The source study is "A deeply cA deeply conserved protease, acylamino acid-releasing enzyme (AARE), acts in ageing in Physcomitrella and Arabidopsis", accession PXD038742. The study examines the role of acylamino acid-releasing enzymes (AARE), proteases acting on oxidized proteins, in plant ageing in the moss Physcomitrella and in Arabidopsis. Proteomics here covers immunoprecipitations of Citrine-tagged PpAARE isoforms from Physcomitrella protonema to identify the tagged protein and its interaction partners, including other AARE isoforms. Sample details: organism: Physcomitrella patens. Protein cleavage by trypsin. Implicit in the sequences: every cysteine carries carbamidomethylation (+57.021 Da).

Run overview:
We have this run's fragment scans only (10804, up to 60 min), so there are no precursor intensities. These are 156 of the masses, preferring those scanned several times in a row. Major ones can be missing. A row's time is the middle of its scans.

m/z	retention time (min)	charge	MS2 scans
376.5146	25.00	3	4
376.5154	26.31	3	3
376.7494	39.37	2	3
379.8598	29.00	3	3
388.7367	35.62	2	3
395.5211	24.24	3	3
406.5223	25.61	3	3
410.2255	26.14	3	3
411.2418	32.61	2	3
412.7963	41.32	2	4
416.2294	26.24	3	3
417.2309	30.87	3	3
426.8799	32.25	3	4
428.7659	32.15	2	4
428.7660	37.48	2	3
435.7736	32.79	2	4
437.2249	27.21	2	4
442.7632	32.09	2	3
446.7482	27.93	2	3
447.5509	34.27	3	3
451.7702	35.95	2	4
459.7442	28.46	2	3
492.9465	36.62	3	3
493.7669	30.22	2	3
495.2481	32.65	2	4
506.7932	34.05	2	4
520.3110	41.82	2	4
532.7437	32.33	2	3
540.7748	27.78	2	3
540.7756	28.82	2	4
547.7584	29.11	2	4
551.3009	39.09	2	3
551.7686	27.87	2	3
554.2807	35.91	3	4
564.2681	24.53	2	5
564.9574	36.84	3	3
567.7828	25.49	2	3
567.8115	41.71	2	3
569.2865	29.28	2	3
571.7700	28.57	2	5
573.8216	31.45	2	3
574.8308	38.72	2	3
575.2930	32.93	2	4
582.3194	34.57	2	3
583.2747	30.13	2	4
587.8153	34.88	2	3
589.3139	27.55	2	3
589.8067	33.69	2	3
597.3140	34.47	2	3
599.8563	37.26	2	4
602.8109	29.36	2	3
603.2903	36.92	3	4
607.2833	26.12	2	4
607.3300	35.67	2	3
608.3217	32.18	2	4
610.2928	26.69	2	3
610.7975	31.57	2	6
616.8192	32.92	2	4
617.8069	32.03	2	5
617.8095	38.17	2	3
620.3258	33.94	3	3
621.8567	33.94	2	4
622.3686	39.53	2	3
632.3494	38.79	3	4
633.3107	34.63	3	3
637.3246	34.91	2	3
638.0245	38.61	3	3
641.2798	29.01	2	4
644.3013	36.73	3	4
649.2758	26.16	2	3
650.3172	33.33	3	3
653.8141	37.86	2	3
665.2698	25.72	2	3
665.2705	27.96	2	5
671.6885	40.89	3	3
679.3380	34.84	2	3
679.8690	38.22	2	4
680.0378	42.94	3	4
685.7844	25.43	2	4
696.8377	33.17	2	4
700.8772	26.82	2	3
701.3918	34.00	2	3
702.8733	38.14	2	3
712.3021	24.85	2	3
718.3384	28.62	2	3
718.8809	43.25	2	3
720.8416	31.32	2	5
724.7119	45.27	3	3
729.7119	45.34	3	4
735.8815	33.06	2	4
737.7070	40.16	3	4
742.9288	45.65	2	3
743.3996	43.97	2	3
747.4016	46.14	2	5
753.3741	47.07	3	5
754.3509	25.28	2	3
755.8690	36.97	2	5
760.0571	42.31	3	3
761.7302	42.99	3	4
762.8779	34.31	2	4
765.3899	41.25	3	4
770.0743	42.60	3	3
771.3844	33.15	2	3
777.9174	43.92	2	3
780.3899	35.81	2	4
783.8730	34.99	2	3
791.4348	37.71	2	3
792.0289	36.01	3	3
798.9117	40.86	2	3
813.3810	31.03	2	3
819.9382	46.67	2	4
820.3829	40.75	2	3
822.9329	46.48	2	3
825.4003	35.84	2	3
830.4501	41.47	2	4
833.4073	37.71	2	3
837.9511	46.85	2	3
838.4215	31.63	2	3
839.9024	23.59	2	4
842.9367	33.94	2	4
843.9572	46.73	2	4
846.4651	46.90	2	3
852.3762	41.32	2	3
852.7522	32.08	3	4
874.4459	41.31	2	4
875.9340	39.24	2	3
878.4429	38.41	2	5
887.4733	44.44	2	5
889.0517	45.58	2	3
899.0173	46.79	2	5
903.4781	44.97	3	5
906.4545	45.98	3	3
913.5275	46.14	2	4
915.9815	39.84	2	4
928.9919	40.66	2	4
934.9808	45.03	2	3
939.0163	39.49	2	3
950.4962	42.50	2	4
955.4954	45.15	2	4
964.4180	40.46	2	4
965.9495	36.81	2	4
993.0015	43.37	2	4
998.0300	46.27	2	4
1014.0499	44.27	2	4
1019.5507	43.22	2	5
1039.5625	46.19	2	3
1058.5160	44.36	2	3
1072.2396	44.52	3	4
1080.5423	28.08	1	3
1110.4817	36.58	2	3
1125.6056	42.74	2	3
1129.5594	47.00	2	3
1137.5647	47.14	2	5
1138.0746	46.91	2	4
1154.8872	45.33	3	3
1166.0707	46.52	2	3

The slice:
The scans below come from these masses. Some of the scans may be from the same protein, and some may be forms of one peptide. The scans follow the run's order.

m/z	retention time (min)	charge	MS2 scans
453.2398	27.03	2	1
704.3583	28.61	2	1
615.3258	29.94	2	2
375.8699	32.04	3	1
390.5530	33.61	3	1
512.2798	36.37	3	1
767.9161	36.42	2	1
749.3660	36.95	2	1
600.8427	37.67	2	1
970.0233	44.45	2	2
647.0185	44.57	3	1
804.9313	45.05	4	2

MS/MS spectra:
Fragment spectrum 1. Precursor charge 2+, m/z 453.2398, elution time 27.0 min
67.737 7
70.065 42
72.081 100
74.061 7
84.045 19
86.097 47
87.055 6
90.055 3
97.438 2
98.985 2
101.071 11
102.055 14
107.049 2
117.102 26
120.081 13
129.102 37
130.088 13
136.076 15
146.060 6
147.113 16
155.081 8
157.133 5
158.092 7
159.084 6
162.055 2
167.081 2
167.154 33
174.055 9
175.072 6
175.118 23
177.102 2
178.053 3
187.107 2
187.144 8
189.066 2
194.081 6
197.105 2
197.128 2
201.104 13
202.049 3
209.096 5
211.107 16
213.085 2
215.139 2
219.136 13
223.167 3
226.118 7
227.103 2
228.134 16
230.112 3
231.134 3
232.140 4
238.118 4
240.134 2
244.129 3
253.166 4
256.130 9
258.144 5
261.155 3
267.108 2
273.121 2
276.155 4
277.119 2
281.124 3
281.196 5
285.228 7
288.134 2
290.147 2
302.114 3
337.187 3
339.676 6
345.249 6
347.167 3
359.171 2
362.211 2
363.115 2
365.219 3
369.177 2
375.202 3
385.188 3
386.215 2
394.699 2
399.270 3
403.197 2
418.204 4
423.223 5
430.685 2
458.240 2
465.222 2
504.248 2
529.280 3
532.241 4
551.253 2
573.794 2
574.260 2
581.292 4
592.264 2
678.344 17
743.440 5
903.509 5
Top hit: VQPGTFEK (0.98)
Source protein: Rhodanese domain-containing protein (LOC112288082, A0A2K1JYR4, Physcomitrium patens)
Annotated peaks: 70.065 [P immonium], 72.081 [V immonium], 74.061 [T immonium], 84.045 [E-H2O immonium], 101.071 [Q immonium], 102.055 [E immonium], 120.081 [F immonium], 129.102 [y1-H2O], 130.088 [y1-NH3], 147.113 [y1], 211.107 [b2-NH3], 228.134 [b2], 238.118 [PGT-H2O internal], 256.130 [PGT internal], 258.144 [y2-H2O], 276.155 [y2], 339.676 [y6++], 394.699 [y7-H2O++], 403.197 [PGTF internal], 423.223 [y3], 532.241 [PGTFE internal], 581.292 [y5], 678.344 [y6]

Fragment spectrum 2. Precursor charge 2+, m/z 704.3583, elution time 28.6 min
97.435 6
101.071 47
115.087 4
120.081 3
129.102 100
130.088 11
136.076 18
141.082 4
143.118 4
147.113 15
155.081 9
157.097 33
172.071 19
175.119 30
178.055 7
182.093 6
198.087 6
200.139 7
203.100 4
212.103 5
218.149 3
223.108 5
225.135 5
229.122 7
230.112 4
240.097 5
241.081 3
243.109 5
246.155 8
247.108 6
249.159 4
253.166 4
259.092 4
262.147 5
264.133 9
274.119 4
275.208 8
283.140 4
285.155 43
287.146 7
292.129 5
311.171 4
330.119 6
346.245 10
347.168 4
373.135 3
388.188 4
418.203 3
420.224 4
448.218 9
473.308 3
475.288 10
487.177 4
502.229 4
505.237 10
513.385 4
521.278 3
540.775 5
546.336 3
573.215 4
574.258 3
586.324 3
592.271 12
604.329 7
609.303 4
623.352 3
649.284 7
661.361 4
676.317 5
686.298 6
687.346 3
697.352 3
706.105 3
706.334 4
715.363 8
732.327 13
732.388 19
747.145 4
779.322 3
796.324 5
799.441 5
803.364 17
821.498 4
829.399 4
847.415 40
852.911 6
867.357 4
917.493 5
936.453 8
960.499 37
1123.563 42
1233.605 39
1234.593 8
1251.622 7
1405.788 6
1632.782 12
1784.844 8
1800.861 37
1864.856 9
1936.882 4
Top hit: GVQYLDQEEAKK (0.99)
Source protein: Rhodanese domain-containing protein (LOC112288082, A0A2K1JYR4, Physcomitrium patens)
Annotated peaks: 101.071 [Q immonium], 129.102 [a2], 130.088 [y1-NH3], 136.076 [Y immonium], 147.113 [y1], 157.097 [b2], 200.139 [AK internal], 241.081 [EE-H2O internal], 259.092 [EE internal], 264.133 [QY-CO internal], 275.208 [y2], 285.155 [b3], 292.129 [QY internal], 346.245 [y3], 373.135 [DQE internal], 420.224 [a4], 448.218 [b4], 475.288 [y4], 586.324 [y5-H2O], 604.329 [y5], 715.363 [y6-NH3], 732.388 [y6], 829.399 [y7-H2O], 847.415 [y7], 960.499 [y8], 1123.563 [y9], 1233.605 [y10-H2O], 1234.593 [y10-NH3], 1251.622 [y10]

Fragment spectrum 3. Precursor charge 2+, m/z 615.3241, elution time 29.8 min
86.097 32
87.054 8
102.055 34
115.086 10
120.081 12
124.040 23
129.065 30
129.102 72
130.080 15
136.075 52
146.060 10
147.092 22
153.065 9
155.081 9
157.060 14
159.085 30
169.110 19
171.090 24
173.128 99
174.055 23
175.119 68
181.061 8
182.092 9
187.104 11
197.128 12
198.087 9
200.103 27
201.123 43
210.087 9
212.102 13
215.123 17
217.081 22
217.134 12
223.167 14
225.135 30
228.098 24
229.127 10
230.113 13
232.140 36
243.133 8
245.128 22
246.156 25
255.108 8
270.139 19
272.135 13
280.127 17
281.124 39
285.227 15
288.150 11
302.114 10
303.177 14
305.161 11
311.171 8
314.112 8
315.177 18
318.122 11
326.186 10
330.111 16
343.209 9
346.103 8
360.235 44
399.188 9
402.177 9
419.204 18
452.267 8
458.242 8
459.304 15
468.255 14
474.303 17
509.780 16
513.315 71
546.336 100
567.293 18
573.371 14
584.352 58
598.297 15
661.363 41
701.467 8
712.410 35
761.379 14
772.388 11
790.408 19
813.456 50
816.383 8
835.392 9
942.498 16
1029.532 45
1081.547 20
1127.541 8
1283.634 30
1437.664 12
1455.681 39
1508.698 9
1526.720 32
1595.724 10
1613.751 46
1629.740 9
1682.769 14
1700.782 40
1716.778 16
Top hit: SLSETQAPIGAR (0.90)
Source protein: Rhodanese domain-containing protein (LOC112288082, A0A2K1JYR4, Physcomitrium patens)
Annotated peaks: 86.097 [L/I immonium], 102.055 [E immonium], 173.128 [a2], 175.119 [y1], 201.123 [b2], 229.127 [y2-NH3], 246.156 [y2], 303.177 [y3], 399.188 [b4-H2O], 513.315 [y5], 584.352 [y6], 712.410 [y7], 813.456 [y8], 942.498 [y9], 1029.532 [y10]

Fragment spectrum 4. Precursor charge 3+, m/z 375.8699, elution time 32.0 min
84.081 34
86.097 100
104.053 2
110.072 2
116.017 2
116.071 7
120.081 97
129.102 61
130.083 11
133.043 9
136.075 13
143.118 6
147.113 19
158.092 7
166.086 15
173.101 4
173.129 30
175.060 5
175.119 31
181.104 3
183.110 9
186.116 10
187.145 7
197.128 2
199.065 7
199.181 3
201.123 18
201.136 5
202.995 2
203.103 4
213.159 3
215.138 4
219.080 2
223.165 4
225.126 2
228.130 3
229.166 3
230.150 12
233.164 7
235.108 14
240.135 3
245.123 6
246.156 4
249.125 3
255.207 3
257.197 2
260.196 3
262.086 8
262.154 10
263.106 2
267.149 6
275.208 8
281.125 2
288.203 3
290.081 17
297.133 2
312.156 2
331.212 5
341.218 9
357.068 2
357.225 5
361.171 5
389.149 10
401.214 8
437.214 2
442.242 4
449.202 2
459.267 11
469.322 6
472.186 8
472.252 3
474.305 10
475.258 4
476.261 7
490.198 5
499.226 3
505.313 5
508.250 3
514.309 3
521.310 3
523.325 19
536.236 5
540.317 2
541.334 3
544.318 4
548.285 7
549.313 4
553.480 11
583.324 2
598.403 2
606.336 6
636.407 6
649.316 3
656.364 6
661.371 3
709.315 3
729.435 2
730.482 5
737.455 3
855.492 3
Top hit: CEVTLFTKK (0.99)
Source protein: Sigma 54 modulation/S30EA ribosomal protein C-terminal domain-containing protein (LOC112295268, A0A2K1J211, Physcomitrium patens)
Annotated peaks: 84.081 [K-NH3 immonium], 86.097 [L/I immonium], 120.081 [F immonium], 129.102 [y1-H2O], 133.043 [a1], 147.113 [y1], 257.197 [y2-H2O], 262.086 [a2], 275.208 [y2], 290.081 [b2], 389.149 [b3], 472.186 [b4-H2O], 490.198 [b4], 505.313 [y4-H2O], 523.325 [y4], 636.407 [y5], 737.455 [y6]

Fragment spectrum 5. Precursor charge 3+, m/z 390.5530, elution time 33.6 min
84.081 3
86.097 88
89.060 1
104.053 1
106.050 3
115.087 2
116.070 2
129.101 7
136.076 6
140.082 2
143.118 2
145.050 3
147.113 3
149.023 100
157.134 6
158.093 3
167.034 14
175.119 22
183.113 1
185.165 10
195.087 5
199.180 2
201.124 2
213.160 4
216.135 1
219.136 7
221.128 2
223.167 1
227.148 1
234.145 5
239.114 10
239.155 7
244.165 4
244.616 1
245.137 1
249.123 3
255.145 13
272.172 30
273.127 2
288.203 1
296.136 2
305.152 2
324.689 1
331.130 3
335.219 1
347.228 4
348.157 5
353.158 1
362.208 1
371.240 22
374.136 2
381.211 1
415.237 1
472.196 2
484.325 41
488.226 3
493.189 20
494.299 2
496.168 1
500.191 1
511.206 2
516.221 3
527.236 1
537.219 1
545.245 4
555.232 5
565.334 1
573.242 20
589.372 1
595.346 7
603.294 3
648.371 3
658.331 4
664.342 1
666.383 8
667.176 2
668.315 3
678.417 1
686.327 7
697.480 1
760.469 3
Top hit: THGGYGIIVPR (0.99)
Source protein: Sigma 54 modulation/S30EA ribosomal protein C-terminal domain-containing protein (LOC112295268, A0A2K1J211, Physcomitrium patens)
Annotated peaks: 86.097 [L/I immonium], 136.076 [Y immonium], 158.093 [y1-NH3], 175.119 [y1], 185.165 [IV-CO internal], 195.087 [HG internal], 213.160 [IV internal], 239.114 [b2], 255.145 [y2-NH3], 272.172 [y2], 296.136 [b3], 353.158 [b4], 371.240 [y3], 484.325 [y4], 488.226 [a5], 516.221 [b5], 545.245 [a6], 555.232 [b6-H2O], 573.242 [b6], 658.331 [a7], 668.315 [b7-H2O], 686.327 [b7]

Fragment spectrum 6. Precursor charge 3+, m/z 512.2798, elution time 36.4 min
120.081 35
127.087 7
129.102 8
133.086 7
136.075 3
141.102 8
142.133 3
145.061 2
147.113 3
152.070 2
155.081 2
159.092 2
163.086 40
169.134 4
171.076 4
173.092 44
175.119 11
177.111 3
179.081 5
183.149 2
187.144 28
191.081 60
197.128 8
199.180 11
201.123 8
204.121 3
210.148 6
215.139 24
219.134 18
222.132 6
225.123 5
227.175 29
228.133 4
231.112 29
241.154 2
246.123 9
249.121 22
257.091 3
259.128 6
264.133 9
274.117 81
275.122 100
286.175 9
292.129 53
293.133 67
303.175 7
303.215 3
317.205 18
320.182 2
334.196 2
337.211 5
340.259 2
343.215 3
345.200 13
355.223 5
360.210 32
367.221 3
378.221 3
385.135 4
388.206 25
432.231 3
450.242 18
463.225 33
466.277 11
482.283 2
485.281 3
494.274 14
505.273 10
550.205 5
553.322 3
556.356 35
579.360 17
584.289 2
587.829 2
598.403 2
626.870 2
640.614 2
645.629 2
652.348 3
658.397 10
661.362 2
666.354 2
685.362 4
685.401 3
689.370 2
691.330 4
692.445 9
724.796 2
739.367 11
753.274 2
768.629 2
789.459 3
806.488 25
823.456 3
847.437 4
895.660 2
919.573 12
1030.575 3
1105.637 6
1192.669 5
Top hit: NVESGEINILYKR (0.90)
Source protein: Sigma 54 modulation/S30EA ribosomal protein C-terminal domain-containing protein (LOC112295268, A0A2K1J211, Physcomitrium patens)
Annotated peaks: 136.075 [Y immonium], 175.119 [y1], 303.215 [y2], 466.277 [y3], 553.322 [y9++], 579.360 [y4], 587.829 [y10-H2O++], 652.348 [y11-H2O++], 661.362 [y11++], 692.445 [y5], 789.459 [y6-NH3], 806.488 [y6], 919.573 [y7], 1105.637 [y9], 1192.669 [y10]

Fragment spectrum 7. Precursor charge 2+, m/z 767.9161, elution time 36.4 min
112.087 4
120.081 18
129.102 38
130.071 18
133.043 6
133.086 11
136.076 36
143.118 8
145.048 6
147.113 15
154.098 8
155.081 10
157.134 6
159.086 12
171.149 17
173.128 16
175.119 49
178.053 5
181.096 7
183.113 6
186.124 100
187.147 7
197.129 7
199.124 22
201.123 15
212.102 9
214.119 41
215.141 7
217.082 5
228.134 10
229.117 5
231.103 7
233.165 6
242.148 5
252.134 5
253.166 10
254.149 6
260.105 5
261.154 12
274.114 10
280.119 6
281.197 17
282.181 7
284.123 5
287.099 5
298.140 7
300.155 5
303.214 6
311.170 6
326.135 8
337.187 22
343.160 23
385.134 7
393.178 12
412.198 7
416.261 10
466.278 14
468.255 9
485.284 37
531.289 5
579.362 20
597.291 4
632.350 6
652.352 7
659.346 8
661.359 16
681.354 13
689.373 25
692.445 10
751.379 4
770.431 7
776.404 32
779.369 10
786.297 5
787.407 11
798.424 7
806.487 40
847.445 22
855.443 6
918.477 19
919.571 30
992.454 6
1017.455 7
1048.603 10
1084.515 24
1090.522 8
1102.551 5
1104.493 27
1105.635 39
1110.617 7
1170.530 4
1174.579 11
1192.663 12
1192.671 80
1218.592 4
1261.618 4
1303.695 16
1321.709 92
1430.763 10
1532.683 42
The same neutral mass as scan 6, in a different charge state and at about the same time. Recurring here: that scan's y3, y4, y5, y6, y7, y9, y10 and y11++.
Top hit: NVESGEINILYKR (0.99)
Source protein: Sigma 54 modulation/S30EA ribosomal protein C-terminal domain-containing protein (LOC112295268, A0A2K1J211, Physcomitrium patens)
Annotated peaks: 112.087 [R-NH3 immonium], 136.076 [Y immonium], 175.119 [y1], 186.124 [a2], 201.123 [VE-CO internal], 214.119 [b2], 217.082 [ES internal], 228.134 [IN internal], 229.117 [VE internal], 300.155 [GEI internal], 303.214 [y2], 326.135 [b3-NH3], 343.160 [b3], 466.278 [y3], 579.362 [y4], 652.352 [y11-H2O++], 661.359 [y11++], 692.445 [y5], 806.487 [y6], 919.571 [y7], 1105.635 [y9], 1192.671 [y10], 1303.695 [y11-H2O], 1321.709 [y11]

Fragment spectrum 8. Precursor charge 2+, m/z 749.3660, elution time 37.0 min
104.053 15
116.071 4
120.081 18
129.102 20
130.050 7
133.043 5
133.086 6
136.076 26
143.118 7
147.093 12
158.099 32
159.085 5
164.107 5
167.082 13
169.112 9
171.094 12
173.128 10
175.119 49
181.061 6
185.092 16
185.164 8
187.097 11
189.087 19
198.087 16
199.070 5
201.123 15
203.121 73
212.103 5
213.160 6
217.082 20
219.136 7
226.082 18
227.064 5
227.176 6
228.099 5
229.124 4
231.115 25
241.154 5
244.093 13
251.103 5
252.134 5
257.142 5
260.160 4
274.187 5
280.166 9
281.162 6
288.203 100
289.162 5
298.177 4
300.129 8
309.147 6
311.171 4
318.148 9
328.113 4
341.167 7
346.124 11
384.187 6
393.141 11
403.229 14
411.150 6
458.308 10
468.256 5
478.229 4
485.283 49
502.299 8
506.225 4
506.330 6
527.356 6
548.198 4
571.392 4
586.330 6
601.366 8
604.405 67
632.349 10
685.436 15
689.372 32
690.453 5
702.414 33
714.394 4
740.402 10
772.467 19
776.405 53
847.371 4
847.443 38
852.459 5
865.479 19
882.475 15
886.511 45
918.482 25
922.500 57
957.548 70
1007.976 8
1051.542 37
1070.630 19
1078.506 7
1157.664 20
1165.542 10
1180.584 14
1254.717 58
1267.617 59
Top hit: MVSEEGYTVVDIR (0.99)
Source protein: Rhodanese domain-containing protein (LOC112288082, A0A2K1JYR4, Physcomitrium patens)
Annotated peaks: 104.053 [M immonium], 136.076 [Y immonium], 175.119 [y1], 203.121 [a2], 231.115 [b2], 288.203 [y2], 318.148 [b3], 328.113 [SEE-H2O internal], 346.124 [SEE internal], 403.229 [y3], 502.299 [y4], 601.366 [y5], 702.414 [y6], 865.479 [y7], 922.500 [y8], 1051.542 [y9], 1180.584 [y10], 1267.617 [y11]
Likely co-fragmented peptide: QDPSLANSNIALVR (2+), giving 244.093 [b2], 274.187 [y2], 458.308 [y4], 571.392 [y5], 685.436 [y6], 772.467 [y7], 886.511 [y8], 957.548 [y9], 1070.630 [y10], 1157.664 [y11], 1254.717 [y12]

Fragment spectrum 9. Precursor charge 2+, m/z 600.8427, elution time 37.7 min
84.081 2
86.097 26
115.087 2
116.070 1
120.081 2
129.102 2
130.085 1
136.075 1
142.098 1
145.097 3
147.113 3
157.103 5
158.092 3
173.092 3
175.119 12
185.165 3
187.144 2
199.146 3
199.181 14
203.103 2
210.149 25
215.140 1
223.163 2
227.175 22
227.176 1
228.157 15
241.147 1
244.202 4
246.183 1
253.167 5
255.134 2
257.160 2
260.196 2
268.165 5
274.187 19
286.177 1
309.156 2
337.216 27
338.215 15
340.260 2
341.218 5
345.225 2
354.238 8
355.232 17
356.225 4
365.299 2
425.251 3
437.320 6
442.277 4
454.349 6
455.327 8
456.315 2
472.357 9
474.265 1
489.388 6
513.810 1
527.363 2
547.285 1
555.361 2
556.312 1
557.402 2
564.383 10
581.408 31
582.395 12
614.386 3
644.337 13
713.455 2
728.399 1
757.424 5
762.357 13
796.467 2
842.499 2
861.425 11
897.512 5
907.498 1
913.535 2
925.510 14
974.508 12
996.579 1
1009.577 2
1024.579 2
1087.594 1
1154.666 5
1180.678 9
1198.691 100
Top hit: ILLVCQEGLR (0.99)
Source protein: Rhodanese domain-containing protein (LOC112288082, A0A2K1JYR4, Physcomitrium patens)
Annotated peaks: 86.097 [L/I immonium], 158.092 [y1-NH3], 175.119 [y1], 199.181 [a2], 227.175 [b2], 340.260 [b3], 345.225 [y3], 474.265 [y4], 762.357 [y6], 861.425 [y7], 974.508 [y8], 1087.594 [y9]
Likely co-fragmented peptide: ATLAEVSAPLVK (2+), giving 147.113 [y1], 173.092 [b2], 246.183 [y2], 286.177 [b3], 456.315 [y4], 614.386 [y6], 713.455 [y7], 842.499 [y8], 913.535 [y9]

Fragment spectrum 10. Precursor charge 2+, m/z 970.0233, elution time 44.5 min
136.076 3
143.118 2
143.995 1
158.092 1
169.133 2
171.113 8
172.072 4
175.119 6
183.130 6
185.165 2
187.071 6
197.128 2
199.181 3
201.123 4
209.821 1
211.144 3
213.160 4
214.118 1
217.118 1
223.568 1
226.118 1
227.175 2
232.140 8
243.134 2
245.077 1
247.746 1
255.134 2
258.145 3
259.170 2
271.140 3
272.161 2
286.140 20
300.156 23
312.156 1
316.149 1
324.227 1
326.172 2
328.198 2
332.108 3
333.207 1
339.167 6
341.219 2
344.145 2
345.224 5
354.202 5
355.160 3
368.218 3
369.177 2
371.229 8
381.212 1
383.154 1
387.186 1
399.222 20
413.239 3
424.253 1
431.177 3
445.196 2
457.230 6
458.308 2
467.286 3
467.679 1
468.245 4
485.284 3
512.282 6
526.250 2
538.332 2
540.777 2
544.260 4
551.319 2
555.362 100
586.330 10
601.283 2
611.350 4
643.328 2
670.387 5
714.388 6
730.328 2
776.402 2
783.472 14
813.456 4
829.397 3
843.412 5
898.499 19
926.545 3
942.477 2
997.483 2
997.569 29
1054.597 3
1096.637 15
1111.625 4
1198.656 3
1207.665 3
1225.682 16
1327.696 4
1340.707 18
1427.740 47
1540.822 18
Top hit: IGEVLSDEVVDLDPILGR (0.99)
Source protein: Sigma 54 modulation/S30EA ribosomal protein C-terminal domain-containing protein (LOC112295268, A0A2K1J211, Physcomitrium patens)
Annotated peaks: 143.118 [a2], 158.092 [y1-NH3], 171.113 [b2], 175.119 [y1], 185.165 [VL-CO internal], 187.071 [GE internal], 199.181 [IL-CO internal], 201.123 [LS internal], 211.144 [PI internal], 213.160 [VL internal], 227.175 [IL internal], 232.140 [y2], 245.077 [DE internal], 272.161 [a3], 286.140 [GEV internal], 300.156 [b3], 316.149 [LSD internal], 324.227 [PIL internal], 326.172 [LDP internal], 328.198 [y3-NH3], 332.108 [SDE internal], 344.145 [DEV internal], 345.224 [y3], 371.229 [a4], 381.212 [b4-H2O], 399.222 [b4], 431.177 [SDEV internal], 445.196 [LSDE internal], 458.308 [y4], 538.332 [y5-NH3], 555.362 [y5], 670.387 [y6], 783.472 [y7], 843.412 [b8], 898.499 [y8], 942.477 [b9], 997.569 [y9], 1096.637 [y10], 1207.665 [y11-H2O], 1225.682 [y11], 1340.707 [y12], 1427.740 [y13], 1540.822 [y14]

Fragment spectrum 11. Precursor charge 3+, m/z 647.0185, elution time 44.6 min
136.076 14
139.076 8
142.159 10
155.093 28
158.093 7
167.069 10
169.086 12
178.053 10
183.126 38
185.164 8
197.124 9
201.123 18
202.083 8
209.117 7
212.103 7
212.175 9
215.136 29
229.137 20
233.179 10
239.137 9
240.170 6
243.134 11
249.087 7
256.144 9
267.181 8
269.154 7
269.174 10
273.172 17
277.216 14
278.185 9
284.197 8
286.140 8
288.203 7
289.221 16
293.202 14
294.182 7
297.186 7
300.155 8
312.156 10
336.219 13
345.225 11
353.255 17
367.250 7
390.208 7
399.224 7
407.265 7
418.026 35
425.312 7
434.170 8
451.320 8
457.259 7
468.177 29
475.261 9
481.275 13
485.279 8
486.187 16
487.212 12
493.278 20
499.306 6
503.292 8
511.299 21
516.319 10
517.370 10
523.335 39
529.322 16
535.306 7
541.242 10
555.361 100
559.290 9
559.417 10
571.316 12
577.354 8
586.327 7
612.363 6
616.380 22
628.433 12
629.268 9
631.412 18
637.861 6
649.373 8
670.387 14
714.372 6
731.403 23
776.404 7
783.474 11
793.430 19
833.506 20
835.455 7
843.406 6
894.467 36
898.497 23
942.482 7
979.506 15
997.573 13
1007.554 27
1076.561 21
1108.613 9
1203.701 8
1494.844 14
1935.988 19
The same neutral mass as scan 10, at another charge and at about the same time. Recurring here: scan 10's b8, b9, y3, y5, y6, y7, y8 and y9.
Top hit: IGEVLSDEVVDLDPILGR (0.98)
Source protein: Sigma 54 modulation/S30EA ribosomal protein C-terminal domain-containing protein (LOC112295268, A0A2K1J211, Physcomitrium patens)
Annotated peaks: 158.093 [y1-NH3], 278.185 [y5++], 300.155 [b3], 345.225 [y3], 399.224 [b4], 555.361 [y5], 670.387 [y6], 714.372 [b7], 783.474 [y7], 843.406 [b8], 898.497 [y8], 942.482 [b9], 997.573 [y9]

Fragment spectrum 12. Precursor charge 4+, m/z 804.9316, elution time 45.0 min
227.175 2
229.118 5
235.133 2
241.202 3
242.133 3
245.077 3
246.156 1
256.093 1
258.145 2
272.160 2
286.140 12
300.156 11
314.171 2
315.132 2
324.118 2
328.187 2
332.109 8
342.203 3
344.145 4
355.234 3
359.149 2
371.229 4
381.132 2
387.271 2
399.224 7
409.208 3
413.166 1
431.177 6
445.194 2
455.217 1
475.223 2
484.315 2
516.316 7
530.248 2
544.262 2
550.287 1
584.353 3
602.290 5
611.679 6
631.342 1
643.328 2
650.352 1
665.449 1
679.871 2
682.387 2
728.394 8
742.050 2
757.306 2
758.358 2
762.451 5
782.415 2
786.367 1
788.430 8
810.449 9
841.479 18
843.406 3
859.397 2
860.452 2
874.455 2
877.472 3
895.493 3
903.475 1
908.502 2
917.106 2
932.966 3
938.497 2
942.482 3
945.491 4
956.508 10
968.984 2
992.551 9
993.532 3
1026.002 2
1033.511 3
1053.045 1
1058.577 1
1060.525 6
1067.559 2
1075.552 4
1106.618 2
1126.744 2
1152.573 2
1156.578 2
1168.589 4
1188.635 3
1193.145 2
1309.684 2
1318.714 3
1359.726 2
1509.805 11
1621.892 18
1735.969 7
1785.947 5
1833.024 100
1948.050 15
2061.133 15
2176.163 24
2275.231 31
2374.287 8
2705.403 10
Relative to scan 11, the neutral mass is about 1277.66 Da heavier. Shared peaks include that scan's b3, b4, b8 and b9. Shifted by that mass: scan 11's y5 to 1833.024 (y16 here), y6 to 1948.050 (y17 here), y7 to 2061.133 (y18 here), y8 to 2176.163 (y19 here), y9 to 2275.231 (y20 here).
Top hit: IGEVLSDEVVDLDPILGRKPDDLPDEIVR (0.99)
Source protein: Sigma 54 modulation/S30EA ribosomal protein C-terminal domain-containing protein (LOC112295268, A0A2K1J211, Physcomitrium patens)
Annotated peaks: 227.175 [IL internal], 229.118 [EV internal], 245.077 [DE internal], 272.160 [a3], 286.140 [GEV internal], 300.156 [b3], 314.171 [VVD internal], 328.187 [EVV internal], 332.109 [SDE internal], 342.203 [EVL internal], 344.145 [DEV internal], 371.229 [a4], 387.271 [y3], 399.224 [b4], 431.177 [SDEV internal], 445.194 [LSDE internal], 455.217 [LPDE internal], 516.316 [y4], 611.679 [y16+++], 631.342 [y5], 665.449 [PILGRK internal], 728.394 [y6], 841.479 [y7], 843.406 [b8], 908.502 [y16-NH3++], 938.497 [y8-H2O], 942.482 [b9], 956.508 [y8], 1156.578 [b11], 1168.589 [y10], 1309.684 [y23++], 1509.805 [y13], 1735.969 [y15], 1833.024 [y16], 1948.050 [y17], 2061.133 [y18], 2176.163 [y19], 2275.231 [y20], 2374.287 [y21], 2705.403 [y24]

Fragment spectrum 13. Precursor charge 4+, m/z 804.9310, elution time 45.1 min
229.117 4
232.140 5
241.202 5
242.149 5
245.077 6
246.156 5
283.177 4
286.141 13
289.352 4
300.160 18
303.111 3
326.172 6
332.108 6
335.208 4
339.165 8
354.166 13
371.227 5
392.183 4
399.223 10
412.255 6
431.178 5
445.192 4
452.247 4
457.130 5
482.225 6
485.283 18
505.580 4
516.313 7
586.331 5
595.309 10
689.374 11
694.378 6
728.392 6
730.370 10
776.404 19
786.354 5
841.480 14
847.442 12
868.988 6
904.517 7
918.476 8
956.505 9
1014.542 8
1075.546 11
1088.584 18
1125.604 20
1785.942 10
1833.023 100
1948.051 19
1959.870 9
The same precursor as scan 12 and at about the same time. The peaks in common include scan 12's b3, b4, y4, y6, y7, y8, y16 and y17.
Top hit: IGEVLSDEVVDLDPILGRKPDDLPDEIVR (0.90)
Source protein: Sigma 54 modulation/S30EA ribosomal protein C-terminal domain-containing protein (LOC112295268, A0A2K1J211, Physcomitrium patens)
Annotated peaks: 286.141 [GEV internal], 300.160 [b3], 326.172 [LDP internal], 332.108 [SDE internal], 371.227 [a4], 399.223 [b4], 431.178 [SDEV internal], 445.192 [LSDE internal], 516.313 [y4], 728.392 [y6], 841.480 [y7], 956.505 [y8], 1088.584 [y19++], 1833.023 [y16], 1948.051 [y17]

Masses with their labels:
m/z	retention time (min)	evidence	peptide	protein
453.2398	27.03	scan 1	VQPGTFEK	Rhodanese domain-containing protein (A0A2K1JYR4)
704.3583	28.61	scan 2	GVQYLDQEEAKK	Rhodanese domain-containing protein (A0A2K1JYR4)
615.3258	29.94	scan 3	SLSETQAPIGAR	Rhodanese domain-containing protein (A0A2K1JYR4)
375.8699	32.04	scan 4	CEVTLFTKK	Sigma 54 modulation/S30EA ribosomal protein C-terminal domain-containing protein (A0A2K1J211)
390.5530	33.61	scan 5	THGGYGIIVPR	Sigma 54 modulation/S30EA ribosomal protein C-terminal domain-containing protein (A0A2K1J211)
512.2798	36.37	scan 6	NVESGEINILYKR	Sigma 54 modulation/S30EA ribosomal protein C-terminal domain-containing protein (A0A2K1J211)
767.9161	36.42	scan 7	NVESGEINILYKR	Sigma 54 modulation/S30EA ribosomal protein C-terminal domain-containing protein (A0A2K1J211)
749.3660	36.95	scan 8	MVSEEGYTVVDIR	Rhodanese domain-containing protein (A0A2K1JYR4)
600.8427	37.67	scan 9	ILLVCQEGLR	Rhodanese domain-containing protein (A0A2K1JYR4)
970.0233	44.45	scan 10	IGEVLSDEVVDLDPILGR	Sigma 54 modulation/S30EA ribosomal protein C-terminal domain-containing protein (A0A2K1J211)
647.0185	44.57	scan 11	IGEVLSDEVVDLDPILGR	Sigma 54 modulation/S30EA ribosomal protein C-terminal domain-containing protein (A0A2K1J211)
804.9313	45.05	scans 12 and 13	IGEVLSDEVVDLDPILGRKPDDLPDEIVR	Sigma 54 modulation/S30EA ribosomal protein C-terminal domain-containing protein (A0A2K1J211)

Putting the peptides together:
- Scans 1, 2, 3, 8 and 9: 5 peptides of Rhodanese domain-containing protein (LOC112288082, A0A2K1JYR4, Physcomitrium patens). These scans cover residues 70-81, 83-107, 176-185 and 211-218 of its 271 residues.
- Scans 4, 5, 6, 7, 10, 11, 12 and 13: 5 peptides of Sigma 54 modulation/S30EA ribosomal protein C-terminal domain-containing protein (LOC112295268, A0A2K1J211, Physcomitrium patens). These scans cover residues 145-153, 203-231 and 261-284 of its 299 residues.